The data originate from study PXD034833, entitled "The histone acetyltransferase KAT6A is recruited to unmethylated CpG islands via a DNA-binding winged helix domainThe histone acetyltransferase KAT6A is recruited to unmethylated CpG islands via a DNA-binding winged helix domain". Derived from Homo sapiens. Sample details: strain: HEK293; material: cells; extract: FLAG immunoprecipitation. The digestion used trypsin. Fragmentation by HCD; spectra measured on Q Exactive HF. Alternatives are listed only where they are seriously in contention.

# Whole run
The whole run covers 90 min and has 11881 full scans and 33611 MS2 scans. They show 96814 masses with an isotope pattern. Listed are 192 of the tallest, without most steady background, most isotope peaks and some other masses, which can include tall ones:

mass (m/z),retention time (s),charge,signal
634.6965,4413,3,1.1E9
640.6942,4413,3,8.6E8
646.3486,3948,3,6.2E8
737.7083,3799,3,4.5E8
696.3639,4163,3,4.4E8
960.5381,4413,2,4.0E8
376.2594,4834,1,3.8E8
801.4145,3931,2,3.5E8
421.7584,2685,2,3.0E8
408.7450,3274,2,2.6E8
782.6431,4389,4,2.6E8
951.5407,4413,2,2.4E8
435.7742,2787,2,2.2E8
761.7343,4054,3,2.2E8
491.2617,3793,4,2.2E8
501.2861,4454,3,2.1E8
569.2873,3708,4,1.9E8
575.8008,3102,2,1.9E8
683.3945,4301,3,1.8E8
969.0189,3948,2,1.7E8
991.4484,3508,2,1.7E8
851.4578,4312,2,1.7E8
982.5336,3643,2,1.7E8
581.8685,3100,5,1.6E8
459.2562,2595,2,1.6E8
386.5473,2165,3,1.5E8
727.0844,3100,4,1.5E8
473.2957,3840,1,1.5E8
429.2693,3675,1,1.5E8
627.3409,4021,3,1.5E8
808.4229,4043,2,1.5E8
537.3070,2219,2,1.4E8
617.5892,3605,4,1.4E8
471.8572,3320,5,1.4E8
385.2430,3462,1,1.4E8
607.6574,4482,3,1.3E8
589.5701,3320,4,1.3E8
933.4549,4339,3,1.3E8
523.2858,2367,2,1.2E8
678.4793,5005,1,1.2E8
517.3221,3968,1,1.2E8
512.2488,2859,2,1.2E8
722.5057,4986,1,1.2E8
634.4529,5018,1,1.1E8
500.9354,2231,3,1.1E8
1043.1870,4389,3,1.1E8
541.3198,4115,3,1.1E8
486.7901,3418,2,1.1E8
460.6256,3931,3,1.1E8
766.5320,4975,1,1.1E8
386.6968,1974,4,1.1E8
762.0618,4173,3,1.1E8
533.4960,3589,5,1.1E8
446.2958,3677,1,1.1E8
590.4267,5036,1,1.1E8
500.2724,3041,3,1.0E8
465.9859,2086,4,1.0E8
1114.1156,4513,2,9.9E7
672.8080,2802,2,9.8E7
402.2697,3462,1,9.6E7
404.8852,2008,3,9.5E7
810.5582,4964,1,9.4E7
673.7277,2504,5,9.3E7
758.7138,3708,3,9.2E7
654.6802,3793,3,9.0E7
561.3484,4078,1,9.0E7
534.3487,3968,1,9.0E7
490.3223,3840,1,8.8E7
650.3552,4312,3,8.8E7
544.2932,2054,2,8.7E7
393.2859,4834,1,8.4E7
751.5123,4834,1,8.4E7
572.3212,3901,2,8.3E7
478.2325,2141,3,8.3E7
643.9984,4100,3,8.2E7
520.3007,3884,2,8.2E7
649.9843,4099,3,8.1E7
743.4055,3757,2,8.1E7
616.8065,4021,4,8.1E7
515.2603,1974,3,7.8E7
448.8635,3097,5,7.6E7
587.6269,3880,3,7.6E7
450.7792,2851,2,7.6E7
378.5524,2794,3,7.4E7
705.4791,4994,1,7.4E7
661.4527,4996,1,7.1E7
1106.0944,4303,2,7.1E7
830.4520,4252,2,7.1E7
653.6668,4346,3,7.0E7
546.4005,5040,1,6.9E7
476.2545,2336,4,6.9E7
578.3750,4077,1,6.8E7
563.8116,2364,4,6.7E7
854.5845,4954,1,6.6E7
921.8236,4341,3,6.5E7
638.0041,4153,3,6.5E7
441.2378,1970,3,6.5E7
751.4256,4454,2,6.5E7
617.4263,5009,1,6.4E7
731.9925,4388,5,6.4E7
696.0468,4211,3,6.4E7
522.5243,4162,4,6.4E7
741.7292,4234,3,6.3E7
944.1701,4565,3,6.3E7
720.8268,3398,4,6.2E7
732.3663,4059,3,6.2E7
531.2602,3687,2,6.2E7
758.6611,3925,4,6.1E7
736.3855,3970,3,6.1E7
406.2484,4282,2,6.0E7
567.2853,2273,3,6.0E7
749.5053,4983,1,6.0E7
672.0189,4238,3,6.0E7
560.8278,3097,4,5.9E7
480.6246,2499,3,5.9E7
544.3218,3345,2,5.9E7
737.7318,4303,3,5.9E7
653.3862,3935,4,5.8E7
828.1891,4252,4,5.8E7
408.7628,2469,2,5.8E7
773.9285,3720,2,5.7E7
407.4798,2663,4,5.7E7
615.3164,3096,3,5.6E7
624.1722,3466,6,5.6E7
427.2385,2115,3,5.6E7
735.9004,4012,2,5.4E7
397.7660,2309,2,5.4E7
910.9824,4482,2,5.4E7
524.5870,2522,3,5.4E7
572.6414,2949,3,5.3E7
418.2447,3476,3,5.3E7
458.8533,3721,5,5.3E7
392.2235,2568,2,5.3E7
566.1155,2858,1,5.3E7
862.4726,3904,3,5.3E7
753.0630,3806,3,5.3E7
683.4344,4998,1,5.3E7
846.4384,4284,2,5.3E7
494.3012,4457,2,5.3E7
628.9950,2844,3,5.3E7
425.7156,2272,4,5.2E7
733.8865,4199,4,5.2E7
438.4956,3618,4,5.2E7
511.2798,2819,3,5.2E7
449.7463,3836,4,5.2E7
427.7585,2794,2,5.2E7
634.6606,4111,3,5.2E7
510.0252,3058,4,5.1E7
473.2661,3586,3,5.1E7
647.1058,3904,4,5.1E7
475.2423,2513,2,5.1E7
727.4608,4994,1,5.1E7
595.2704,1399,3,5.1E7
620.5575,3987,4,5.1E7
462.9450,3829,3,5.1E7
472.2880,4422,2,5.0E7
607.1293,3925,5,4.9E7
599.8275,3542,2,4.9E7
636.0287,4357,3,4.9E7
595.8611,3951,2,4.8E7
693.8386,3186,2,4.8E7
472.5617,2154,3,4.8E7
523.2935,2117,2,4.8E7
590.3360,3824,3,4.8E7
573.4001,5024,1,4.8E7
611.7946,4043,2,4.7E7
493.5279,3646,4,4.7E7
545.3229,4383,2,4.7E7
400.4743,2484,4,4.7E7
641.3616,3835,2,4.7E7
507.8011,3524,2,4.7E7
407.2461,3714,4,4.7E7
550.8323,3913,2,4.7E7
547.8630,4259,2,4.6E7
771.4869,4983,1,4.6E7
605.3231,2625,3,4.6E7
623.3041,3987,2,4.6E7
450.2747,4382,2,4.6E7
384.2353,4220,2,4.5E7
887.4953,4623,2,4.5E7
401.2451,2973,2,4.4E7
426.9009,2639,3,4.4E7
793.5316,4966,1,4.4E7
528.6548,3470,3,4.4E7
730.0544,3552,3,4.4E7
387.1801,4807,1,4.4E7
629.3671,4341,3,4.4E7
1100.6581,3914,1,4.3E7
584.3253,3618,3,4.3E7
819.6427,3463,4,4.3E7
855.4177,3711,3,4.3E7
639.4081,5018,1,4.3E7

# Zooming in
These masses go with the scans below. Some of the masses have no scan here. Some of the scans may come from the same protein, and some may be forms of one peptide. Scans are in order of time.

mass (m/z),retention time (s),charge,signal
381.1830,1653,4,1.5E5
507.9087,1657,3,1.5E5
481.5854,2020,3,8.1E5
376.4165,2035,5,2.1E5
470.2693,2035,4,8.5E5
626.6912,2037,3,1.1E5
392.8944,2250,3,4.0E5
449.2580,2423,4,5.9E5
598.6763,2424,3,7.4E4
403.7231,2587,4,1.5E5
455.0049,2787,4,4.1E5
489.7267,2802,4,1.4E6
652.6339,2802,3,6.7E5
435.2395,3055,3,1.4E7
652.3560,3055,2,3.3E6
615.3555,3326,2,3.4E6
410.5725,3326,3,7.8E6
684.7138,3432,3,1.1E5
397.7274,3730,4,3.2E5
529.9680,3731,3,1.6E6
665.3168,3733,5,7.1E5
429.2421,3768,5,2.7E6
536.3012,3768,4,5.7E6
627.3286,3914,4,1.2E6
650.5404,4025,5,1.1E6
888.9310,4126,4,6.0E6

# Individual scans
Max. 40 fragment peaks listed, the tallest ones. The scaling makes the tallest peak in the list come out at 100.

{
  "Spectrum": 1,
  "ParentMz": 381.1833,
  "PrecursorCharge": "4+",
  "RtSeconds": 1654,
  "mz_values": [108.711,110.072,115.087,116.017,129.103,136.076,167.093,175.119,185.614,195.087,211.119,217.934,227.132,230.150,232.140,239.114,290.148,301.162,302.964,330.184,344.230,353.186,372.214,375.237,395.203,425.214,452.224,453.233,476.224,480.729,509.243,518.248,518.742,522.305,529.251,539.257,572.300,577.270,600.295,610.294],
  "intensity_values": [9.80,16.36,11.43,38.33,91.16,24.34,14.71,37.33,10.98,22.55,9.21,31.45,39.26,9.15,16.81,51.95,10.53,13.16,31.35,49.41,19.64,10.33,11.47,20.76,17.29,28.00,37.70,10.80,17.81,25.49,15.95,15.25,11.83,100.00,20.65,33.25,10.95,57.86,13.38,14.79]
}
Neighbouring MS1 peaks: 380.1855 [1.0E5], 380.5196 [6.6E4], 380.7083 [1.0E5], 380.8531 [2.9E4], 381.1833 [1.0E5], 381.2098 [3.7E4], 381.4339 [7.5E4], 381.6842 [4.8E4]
Proposed sequence: KTPC(+57.02)GEGSKTWDR
Confidence: very high
Protein: Small ribosomal subunit protein uS10 (RPS20, P60866)
Fragment assignments: y4 at 577.270, y1 at 175.119, y7(2+) at 425.214, y8-H2O(2+) at 480.729, y3 at 476.224, y9-H2O(2+) at 509.243, y9(2+) at 518.248, y2 at 290.148, y5(2+) at 353.186, b2 at 230.150
Probable co-eluting peptide: SGRPMASGYGR, 3+, precursor 380.19. Ions: y2 at 232.140, b3 at 301.162, y3 at 395.203, y4 at 452.224, b5 at 529.251, y5 at 539.257, b6 at 600.295, y6 at 610.294

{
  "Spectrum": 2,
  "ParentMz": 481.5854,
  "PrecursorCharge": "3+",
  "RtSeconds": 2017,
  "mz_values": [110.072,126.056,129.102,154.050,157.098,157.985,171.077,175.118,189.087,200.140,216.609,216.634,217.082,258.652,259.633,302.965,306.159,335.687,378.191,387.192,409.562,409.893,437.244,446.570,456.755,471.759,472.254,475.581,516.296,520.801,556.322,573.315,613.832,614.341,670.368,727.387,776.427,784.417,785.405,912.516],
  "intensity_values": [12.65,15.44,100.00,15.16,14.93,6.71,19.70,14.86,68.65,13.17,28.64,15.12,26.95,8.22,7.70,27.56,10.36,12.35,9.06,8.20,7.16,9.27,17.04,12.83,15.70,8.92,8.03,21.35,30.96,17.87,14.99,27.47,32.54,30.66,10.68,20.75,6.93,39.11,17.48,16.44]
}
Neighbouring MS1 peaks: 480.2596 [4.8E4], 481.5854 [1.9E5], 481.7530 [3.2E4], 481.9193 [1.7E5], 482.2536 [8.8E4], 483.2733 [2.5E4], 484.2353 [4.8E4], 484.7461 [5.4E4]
Proposed sequence: SEDAKKGPNPLMR
Confidence: very high
Protein: 6-phosphofructo-2-kinase/fructose-2,6-bisphosphatase 3 (PFKFB3, Q16875)
Fragment assignments: a2 at 189.087, y7 at 784.417, y11(2+) at 613.832, y4 at 516.296, b2 at 217.082, p-H2O(3+) at 475.581, y6 at 727.387, y9(2+) at 520.801, y8 at 912.516, y8(2+) at 456.755, y10(2+) at 556.322, y1 at 175.118, internal AK at 200.140, y2 at 306.159, y11(3+) isotope at 409.893, y4(2+) at 258.652, y11(3+) at 409.562

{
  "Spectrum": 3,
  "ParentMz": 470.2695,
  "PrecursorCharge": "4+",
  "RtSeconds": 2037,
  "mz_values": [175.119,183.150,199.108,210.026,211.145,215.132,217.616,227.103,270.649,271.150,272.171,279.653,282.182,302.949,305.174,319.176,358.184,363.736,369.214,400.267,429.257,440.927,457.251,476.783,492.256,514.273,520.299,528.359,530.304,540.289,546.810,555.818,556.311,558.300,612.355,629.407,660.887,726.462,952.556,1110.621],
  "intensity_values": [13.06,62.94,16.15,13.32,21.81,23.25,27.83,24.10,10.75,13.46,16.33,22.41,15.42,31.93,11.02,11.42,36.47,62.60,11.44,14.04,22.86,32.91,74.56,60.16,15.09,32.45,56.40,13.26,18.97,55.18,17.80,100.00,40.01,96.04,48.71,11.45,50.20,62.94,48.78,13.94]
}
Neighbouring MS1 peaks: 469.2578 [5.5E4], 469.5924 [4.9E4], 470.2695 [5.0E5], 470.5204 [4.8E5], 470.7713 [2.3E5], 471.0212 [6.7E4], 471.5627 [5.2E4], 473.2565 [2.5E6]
Proposed sequence: RNSVTPLASPEPTKKPR
Confidence: very high
Protein: 6-phosphofructo-2-kinase/fructose-2,6-bisphosphatase 3 (PFKFB3, Q16875)
Fragment assignments: y10(2+) at 555.818, b5 at 558.300, b4 at 457.251, internal PL-CO at 183.150, y6 at 726.462, y6(2+) at 363.736, y8(2+) at 476.783, y9(2+) at 520.299, b5-H2O at 540.289, y12(2+) at 660.887, y8 at 952.556, y11(2+) at 612.355, b3 at 358.184, y12(3+) at 440.927, internal PE at 227.103, a4 at 429.257, b5(2+) at 279.653, internal PL at 211.145, a5 at 530.304, y10-H2O(2+) at 546.810, y2 at 272.171, internal TP at 199.108, internal PLA at 282.182, y3 at 400.267, y10 at 1110.621, b2 at 271.150, y4 at 528.359, y1 at 175.119, y5 at 629.407, internal PLAS at 369.214, b6-H2O(2+) at 319.176, b5-H2O(2+) at 270.649

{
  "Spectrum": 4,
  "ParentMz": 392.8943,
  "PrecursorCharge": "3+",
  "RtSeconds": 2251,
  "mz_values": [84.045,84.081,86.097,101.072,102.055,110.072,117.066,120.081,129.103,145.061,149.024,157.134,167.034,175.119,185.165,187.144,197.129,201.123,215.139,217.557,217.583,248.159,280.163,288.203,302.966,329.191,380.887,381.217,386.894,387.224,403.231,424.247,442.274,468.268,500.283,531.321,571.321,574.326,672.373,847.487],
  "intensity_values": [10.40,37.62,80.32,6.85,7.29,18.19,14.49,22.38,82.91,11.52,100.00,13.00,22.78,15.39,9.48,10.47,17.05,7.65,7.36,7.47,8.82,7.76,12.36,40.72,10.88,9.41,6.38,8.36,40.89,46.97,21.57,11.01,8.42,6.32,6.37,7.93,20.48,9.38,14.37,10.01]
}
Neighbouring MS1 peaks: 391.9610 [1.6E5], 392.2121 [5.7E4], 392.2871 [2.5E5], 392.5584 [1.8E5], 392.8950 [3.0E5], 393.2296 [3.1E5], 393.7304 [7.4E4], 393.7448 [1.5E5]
Proposed sequence: QIKFEKDLR
Confidence: very high
Protein: Small ribosomal subunit protein mS38 (AURKAIP1, Q9NWT8)
Fragment assignments: L/I immonium at 86.097, p-NH3(3+) at 387.224, p-H2O(3+) at 386.894, y2 at 288.203, K-NH3 immonium at 84.081, F immonium at 120.081, y3 at 403.231, y1 at 175.119, E-H2O immonium at 84.045, y4 at 531.321, E immonium at 102.055, a1 at 101.072, b4-NH3 at 500.283, y7(2+) at 468.268

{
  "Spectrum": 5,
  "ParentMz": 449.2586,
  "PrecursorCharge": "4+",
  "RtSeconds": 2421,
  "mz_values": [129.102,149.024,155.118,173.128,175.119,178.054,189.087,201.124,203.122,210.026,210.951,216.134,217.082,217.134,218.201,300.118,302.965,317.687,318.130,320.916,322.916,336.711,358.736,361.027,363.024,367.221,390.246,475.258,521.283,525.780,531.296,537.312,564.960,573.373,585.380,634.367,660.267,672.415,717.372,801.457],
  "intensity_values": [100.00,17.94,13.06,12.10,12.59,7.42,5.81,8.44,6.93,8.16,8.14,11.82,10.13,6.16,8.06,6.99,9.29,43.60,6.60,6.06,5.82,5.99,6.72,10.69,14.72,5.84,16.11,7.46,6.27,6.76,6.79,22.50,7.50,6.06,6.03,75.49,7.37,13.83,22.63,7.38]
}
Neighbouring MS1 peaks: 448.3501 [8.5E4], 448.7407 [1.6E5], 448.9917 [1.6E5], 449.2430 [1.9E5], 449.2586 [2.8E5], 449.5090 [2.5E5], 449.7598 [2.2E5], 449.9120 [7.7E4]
Proposed sequence: SKSKITVTSEVPFSKR
Confidence: very high
Protein: Large ribosomal subunit protein eL22 (RPL22, P35268)
Fragment assignments: y5 at 634.367, y5(2+) at 317.687, y4 at 537.312, y3 at 390.246, y1 at 175.119, b2 at 216.134, y8(2+) at 475.258, internal TSE-H2O at 300.118, b10(2+) at 531.296, y9(2+) at 525.780, internal TSE at 318.130, y6(2+) at 367.221

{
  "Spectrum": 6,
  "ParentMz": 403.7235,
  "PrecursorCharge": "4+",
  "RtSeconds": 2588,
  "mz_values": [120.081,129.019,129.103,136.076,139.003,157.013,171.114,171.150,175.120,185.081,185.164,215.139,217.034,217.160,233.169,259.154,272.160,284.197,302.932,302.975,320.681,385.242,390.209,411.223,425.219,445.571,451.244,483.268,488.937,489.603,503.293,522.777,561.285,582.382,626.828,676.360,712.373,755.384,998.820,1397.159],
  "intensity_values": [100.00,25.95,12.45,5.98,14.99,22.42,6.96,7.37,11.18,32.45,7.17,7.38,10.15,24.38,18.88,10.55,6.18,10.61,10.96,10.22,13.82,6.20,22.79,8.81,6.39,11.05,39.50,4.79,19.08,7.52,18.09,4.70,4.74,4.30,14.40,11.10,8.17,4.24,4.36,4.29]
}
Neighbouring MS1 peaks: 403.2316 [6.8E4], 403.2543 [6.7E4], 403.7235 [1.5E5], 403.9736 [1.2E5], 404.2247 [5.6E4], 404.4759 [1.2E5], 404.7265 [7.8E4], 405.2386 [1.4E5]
Proposed sequence: FLVNRVQDHIQSR
Confidence: very high
Protein: 6-phosphofructo-2-kinase/fructose-2,6-bisphosphatase 3 (PFKFB3, Q16875)
Fragment assignments: F immonium at 120.081, y11(3+) at 451.244, y3 at 390.209, y12(3+) at 488.937, a2 at 233.169, y4 at 503.293, y10(2+) at 626.828, y5(2+) at 320.681, y1 at 175.120, y11(2+) at 676.360, y9-NH3(2+) at 561.285, y6 at 755.384

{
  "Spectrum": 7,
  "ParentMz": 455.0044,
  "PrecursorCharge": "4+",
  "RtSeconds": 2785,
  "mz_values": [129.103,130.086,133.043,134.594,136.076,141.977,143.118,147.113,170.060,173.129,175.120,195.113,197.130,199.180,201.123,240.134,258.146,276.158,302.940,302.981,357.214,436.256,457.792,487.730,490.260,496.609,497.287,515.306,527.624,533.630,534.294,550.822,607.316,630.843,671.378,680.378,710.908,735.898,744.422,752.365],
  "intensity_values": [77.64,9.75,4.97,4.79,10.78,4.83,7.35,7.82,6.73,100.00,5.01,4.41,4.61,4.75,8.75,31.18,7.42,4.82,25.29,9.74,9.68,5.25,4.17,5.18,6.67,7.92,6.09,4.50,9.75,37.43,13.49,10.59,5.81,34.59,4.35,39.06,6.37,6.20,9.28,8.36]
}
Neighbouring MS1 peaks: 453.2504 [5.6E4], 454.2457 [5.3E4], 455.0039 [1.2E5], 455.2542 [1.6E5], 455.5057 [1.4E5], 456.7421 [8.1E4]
Proposed sequence: SLEKVC(+57.02)ADLIRGAKEK
Confidence: very high
Protein: Small ribosomal subunit protein uS10 (RPS20, P60866)
Fragment assignments: a2 at 173.129, y1-H2O at 129.103, y12(2+) at 680.378, y11(2+) at 630.843, y10(2+) at 550.822, y1-NH3 at 130.086, internal EKV at 357.214, y13(2+) at 744.422, b2 at 201.123, y13(3+) at 496.609, y1 at 147.113, y2-H2O at 258.146, y13-NH3(2+) at 735.898, C(cam) immonium at 133.043, y2 at 276.158, y9(2+) at 515.306, y6-NH3 at 671.378, y8(2+) at 457.792

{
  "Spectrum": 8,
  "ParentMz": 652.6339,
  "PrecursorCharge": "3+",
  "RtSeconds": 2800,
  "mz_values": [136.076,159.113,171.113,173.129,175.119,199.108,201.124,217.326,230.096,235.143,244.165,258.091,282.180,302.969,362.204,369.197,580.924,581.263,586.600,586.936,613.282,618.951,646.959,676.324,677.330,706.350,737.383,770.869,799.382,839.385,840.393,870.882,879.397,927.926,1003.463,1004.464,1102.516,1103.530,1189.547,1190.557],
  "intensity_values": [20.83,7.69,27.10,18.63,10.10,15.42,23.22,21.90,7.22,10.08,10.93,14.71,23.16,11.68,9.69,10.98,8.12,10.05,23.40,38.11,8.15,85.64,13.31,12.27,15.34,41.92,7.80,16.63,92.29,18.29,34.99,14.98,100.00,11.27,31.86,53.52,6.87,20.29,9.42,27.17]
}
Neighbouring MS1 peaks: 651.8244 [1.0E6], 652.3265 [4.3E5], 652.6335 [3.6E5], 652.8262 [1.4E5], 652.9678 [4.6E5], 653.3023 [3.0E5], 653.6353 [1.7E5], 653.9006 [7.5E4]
Proposed sequence: TPC(+57.02)GEGSKTWDRFQMR
Confidence: high
Protein: Small ribosomal subunit protein uS10 (RPS20, P60866)
Fragment assignments: y14(2+) at 879.397, y13(2+) at 799.382, y15(3+) at 618.951, y11(2+) at 706.350, y14(3+) isotope at 586.936, a2 at 171.113, y14(3+) at 586.600, y12(2+) at 770.869, b2 at 199.108, y14-NH3(2+) at 870.882, p-NH3(3+) at 646.959, y15(2+) at 927.926, y5(2+) at 369.197, y1 at 175.119, y5 at 737.383

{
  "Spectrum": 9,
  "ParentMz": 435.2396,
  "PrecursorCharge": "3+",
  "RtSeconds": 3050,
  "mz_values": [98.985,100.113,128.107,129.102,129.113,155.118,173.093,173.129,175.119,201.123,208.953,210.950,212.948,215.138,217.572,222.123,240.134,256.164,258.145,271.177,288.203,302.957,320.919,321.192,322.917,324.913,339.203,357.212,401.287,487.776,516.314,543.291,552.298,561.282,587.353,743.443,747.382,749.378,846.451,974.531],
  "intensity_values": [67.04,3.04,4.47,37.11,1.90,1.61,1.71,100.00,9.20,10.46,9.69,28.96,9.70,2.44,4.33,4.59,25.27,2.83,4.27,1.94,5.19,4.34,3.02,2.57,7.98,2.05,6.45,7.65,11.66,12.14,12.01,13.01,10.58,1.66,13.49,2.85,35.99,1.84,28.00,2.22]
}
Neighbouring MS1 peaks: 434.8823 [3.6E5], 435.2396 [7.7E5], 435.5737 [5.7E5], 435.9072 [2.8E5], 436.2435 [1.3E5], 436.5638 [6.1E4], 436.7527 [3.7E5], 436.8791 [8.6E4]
Proposed sequence: SLEKVC(+57.02)ADLIR
Confidence: very high
Protein: Small ribosomal subunit protein uS10 (RPS20, P60866)
Fragment assignments: a2 at 173.129, y6 at 747.382, y7 at 846.451, internal EK-H2O at 240.134, y5 at 587.353, y9-H2O(2+) at 543.291, y8(2+) at 487.776, y4 at 516.314, y3 at 401.287, y9(2+) at 552.298, b2 at 201.123, y1 at 175.119, internal EKV at 357.212, internal EKV-H2O at 339.203, y2 at 288.203, internal EK at 258.145, y2-NH3 at 271.177, R immonium at 129.113

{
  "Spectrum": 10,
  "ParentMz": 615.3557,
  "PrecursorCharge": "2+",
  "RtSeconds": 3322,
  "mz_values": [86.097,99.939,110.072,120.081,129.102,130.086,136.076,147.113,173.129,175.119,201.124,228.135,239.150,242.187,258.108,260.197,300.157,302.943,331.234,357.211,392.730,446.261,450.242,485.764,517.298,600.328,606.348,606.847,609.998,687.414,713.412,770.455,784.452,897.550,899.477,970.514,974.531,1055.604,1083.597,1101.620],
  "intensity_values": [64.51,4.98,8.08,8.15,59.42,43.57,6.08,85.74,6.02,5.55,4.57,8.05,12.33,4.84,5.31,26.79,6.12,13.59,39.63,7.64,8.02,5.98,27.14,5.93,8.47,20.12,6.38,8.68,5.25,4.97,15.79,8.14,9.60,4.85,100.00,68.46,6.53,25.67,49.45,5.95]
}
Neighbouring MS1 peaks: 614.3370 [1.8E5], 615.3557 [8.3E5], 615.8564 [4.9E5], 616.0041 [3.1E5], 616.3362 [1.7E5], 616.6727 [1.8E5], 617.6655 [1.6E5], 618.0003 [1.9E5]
Proposed sequence: VRMNVLADALK
Confidence: very high
Protein: Small ribosomal subunit protein uS8 (RPS15A, P62244)
Fragment assignments: b8 at 899.477, y1 at 147.113, b9 at 970.514, L/I immonium at 86.097, y1-H2O at 129.102, b10 at 1083.597, y1-NH3 at 130.086, y3 at 331.234, b8(2+) at 450.242, y2 at 260.197, a10 at 1055.604, b5 at 600.328, b6 at 713.412, b2-NH3 at 239.150, b7 at 784.452, p-NH3(2+) at 606.847, y5 at 517.298, b7(2+) at 392.730, b6(2+) at 357.211, y9 at 974.531, p-H2O(2+) at 606.348, internal LAD at 300.157, y4 at 446.261, b9(2+) at 485.764, internal ADA at 258.108, y2-H2O at 242.187

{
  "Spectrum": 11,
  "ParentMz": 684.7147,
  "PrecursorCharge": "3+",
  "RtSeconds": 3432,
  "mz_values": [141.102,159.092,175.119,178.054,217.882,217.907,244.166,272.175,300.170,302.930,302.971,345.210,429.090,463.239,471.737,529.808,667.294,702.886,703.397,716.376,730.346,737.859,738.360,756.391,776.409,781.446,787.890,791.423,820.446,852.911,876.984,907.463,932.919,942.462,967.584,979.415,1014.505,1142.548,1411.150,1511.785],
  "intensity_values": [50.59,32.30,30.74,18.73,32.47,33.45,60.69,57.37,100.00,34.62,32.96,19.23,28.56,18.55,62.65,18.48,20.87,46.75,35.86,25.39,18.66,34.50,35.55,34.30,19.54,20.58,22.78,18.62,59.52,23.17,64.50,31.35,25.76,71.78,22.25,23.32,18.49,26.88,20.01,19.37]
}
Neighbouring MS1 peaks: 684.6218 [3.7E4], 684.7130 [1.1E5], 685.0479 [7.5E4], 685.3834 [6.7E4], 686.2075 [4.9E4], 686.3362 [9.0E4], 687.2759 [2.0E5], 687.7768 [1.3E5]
Proposed sequence: IWLKAGLKEAPEGWQTPK
Confidence: high
Protein: Small ribosomal subunit protein mS38 (AURKAIP1, Q9NWT8)
Fragment assignments: b2 at 300.170, y8 at 942.462, y16(2+) at 876.984, y8(2+) at 471.737, y2 at 244.166, y15(2+) at 820.446, a2 at 272.175, y14(2+) at 756.391, W immonium at 159.092, y10 at 1142.548, y6 at 716.376, y14 at 1511.785, y3 at 345.210

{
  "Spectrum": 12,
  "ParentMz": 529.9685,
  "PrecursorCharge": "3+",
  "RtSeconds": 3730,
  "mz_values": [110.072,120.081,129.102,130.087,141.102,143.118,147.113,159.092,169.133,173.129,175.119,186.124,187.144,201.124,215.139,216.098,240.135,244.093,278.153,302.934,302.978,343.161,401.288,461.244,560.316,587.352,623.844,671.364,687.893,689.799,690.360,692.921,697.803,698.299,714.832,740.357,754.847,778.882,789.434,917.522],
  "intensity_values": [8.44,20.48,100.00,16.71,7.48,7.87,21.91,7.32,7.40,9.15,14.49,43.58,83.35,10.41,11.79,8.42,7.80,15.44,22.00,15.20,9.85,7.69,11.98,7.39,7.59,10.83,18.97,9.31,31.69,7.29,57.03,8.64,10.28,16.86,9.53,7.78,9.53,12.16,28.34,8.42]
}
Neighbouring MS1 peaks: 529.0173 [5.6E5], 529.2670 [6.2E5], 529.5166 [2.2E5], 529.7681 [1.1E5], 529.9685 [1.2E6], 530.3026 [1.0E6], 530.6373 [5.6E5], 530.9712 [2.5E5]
Against scan 9, this peptide measures about 284.19 Da heavier. Recurring here: that scan's y1, y3 and y5.
Proposed sequence: NVKSLEKVCADLIR
Confidence: very high
Protein: Small ribosomal subunit protein uS10 (RPS20, P60866)
Fragment assignments: y6 at 690.360, a2 at 186.124, y12(2+) at 687.893, y7 at 789.434, y11(2+) at 623.844, y1 at 175.119, y3 at 401.288, y5 at 587.352, y8 at 917.522

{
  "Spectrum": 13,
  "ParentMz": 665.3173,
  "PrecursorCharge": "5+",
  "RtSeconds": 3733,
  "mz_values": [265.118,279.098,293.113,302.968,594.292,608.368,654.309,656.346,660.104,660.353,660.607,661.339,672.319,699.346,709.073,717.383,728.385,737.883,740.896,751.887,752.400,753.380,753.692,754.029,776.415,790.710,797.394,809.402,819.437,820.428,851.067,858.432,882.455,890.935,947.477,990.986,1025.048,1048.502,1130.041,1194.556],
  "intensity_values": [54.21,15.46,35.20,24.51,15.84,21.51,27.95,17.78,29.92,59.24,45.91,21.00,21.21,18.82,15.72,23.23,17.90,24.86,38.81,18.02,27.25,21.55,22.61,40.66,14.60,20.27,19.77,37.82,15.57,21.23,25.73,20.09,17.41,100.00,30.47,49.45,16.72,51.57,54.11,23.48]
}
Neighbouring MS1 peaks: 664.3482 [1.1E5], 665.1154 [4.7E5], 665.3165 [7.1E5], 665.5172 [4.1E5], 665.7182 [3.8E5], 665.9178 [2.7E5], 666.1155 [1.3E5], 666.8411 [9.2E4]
Proposed sequence: none found

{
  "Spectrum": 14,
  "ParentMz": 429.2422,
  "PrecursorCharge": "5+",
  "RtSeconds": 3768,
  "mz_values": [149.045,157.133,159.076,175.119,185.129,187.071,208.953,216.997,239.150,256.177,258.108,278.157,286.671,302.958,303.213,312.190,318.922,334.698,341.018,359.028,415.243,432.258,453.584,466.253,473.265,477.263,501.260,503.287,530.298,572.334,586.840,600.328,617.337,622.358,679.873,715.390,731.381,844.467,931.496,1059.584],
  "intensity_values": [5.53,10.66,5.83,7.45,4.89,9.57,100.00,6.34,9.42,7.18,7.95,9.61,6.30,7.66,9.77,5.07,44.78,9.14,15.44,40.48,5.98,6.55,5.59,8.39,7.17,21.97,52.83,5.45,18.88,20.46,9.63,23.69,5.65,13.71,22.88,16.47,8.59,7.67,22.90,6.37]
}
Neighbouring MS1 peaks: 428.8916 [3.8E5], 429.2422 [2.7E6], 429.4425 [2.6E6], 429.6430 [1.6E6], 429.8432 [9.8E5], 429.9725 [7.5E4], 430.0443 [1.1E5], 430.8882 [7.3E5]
Proposed sequence: VRMNVLADALKSINNAEKR
Confidence: very high
Protein: Small ribosomal subunit protein uS8 (RPS15A, P62244)
Fragment assignments: b4 at 501.260, b5 at 600.328, y8 at 931.496, y12(2+) at 679.873, y13(3+) at 477.263, a5 at 572.334, y9(2+) at 530.298, y13(2+) at 715.390, y11(2+) at 622.358, internal LA-CO at 157.133, y2 at 303.213, y10(2+) at 586.840, internal AD at 187.071, b2-NH3 at 239.150, y6 at 731.381, y8(2+) at 466.253, internal ADA at 258.108, y7 at 844.467, y1 at 175.119, b2 at 256.177, a4 at 473.265, y3 at 432.258, y9 at 1059.584, y11(3+) at 415.243, internal AD-CO at 159.076, y5 at 617.337, y12(3+) at 453.584, y4 at 503.287, internal LA at 185.129

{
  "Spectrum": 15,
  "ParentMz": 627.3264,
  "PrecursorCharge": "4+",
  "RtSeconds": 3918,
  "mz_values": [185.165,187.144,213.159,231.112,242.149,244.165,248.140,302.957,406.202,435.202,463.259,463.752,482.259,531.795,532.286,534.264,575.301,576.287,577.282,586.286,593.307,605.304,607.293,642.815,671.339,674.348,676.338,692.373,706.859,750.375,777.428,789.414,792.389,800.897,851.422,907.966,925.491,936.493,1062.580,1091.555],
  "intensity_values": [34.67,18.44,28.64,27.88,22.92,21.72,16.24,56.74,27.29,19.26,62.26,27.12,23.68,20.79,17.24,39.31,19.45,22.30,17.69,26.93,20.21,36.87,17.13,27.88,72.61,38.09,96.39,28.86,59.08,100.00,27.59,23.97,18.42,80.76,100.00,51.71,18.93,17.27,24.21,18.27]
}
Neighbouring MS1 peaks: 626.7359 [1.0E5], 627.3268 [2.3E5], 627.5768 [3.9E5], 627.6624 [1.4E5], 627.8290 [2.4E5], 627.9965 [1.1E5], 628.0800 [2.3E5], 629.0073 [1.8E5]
Proposed sequence: QFGFIVLTTSAGIMDHEEARRK
Confidence: high
Protein: Small ribosomal subunit protein uS8 (RPS15A, P62244)
Fragment assignments: y13(2+) at 750.375, y15(2+) at 851.422, y14(2+) at 800.897, y11(2+) at 671.339, y7(2+) at 463.259, y12(2+) at 706.859, y16(2+) at 907.966, y14(3+) at 534.264, internal IV-CO at 185.165, b6 at 692.373, internal IV at 213.159, y9(2+) at 586.286, internal AGI at 242.149, b5-NH3 at 576.287, b5 at 593.307, b5-H2O at 575.301, y7 at 925.491, y14-NH3(2+) at 792.389, y9-H2O(2+) at 577.282, a2 at 248.140

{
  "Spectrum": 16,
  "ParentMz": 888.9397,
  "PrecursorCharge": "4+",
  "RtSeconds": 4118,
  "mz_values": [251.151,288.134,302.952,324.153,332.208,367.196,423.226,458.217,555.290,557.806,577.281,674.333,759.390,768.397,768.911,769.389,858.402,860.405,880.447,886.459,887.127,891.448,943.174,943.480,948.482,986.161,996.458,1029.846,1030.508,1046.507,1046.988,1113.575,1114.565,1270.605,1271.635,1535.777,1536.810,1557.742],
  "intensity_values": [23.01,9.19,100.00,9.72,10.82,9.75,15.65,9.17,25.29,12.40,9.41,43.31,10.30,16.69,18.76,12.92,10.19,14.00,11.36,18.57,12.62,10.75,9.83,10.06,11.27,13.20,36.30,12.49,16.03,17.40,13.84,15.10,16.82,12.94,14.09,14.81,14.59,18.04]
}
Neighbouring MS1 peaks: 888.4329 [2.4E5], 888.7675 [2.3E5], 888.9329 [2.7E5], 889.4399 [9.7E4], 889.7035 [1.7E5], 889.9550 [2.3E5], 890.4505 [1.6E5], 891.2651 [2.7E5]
Proposed sequence: INSFEEHVASTSAALPSC(+57.02)LPPEVPTQLPGQNMK with an M+3 precursor
Confidence: low
Not ruled out: IN(+0.98)SFEEHVASTSAALPSC(+57.02)LPPEVPTQLPGQNMK with an M+2 precursor, very low
Protein: 6-phosphofructo-2-kinase/fructose-2,6-bisphosphatase 3 (PFKFB3, Q16875), if the peptide is right
Fragment assignments, assuming the first: y6 at 674.333, b15 at 1557.742, y14(2+) at 768.397, internal PPEV at 423.226, y10 at 1113.575, y14 at 1535.777, y17(2+) at 948.482, y14-H2O(2+) at 759.390, y5 at 577.281

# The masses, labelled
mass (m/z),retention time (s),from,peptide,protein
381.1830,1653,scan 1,KTPC(+57.02)GEGSKTWDR,RPS20
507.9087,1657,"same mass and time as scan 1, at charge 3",KTPC(+57.02)GEGSKTWDR,RPS20
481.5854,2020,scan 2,SEDAKKGPNPLMR,PFKFB3
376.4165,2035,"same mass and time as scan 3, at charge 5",RNSVTPLASPEPTKKPR,PFKFB3
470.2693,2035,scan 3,RNSVTPLASPEPTKKPR,PFKFB3
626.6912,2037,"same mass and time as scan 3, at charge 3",RNSVTPLASPEPTKKPR,PFKFB3
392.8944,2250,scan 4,QIKFEKDLR,AURKAIP1
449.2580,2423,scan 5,SKSKITVTSEVPFSKR,RPL22
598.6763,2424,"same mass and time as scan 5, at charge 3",SKSKITVTSEVPFSKR,RPL22
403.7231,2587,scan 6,FLVNRVQDHIQSR,PFKFB3
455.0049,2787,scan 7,SLEKVC(+57.02)ADLIRGAKEK,RPS20
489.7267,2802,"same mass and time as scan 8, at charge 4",TPC(+57.02)GEGSKTWDRFQMR,RPS20
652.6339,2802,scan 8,TPC(+57.02)GEGSKTWDRFQMR,RPS20
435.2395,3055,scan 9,SLEKVC(+57.02)ADLIR,RPS20
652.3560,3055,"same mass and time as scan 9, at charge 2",SLEKVC(+57.02)ADLIR,RPS20
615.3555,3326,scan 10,VRMNVLADALK,RPS15A
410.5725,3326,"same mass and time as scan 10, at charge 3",VRMNVLADALK,RPS15A
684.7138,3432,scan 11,IWLKAGLKEAPEGWQTPK,AURKAIP1
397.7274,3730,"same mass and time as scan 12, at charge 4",NVKSLEKVCADLIR,RPS20
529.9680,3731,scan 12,NVKSLEKVCADLIR,RPS20
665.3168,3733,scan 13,unlabelled,-
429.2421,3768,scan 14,VRMNVLADALKSINNAEKR,RPS15A
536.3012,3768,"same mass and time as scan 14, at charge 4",VRMNVLADALKSINNAEKR,RPS15A
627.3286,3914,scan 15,QFGFIVLTTSAGIMDHEEARRK,RPS15A
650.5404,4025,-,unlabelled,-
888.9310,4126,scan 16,INSFEEHVASTSAALPSC(+57.02)LPPEVPTQLPGQNMK with an M+3 precursor (uncertain),"PFKFB3, if the peptide is right"

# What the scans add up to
- Scans 1, 7, 8, 9 and 12: 5 peptides of Small ribosomal subunit protein uS10 (RPS20, P60866). These scans cover residues 28-46 and 67-83 of its 119 residues.
- Scans 2, 3 and 6: 3 peptides of 6-phosphofructo-2-kinase/fructose-2,6-bisphosphatase 3 (PFKFB3, Q16875). These scans cover residues 222-234 and 446-475 of its 520 residues. Scan 16 may belong here too.
- Scans 4 and 11: 2 peptides of Small ribosomal subunit protein mS38 (AURKAIP1, Q9NWT8). These scans cover residues 166-174 and 176-193 of its 199 residues.
- Scans 10, 14 and 15: 3 peptides of Small ribosomal subunit protein uS8 (RPS15A, P62244). These scans cover residues 2-20 and 98-119 of its 130 residues.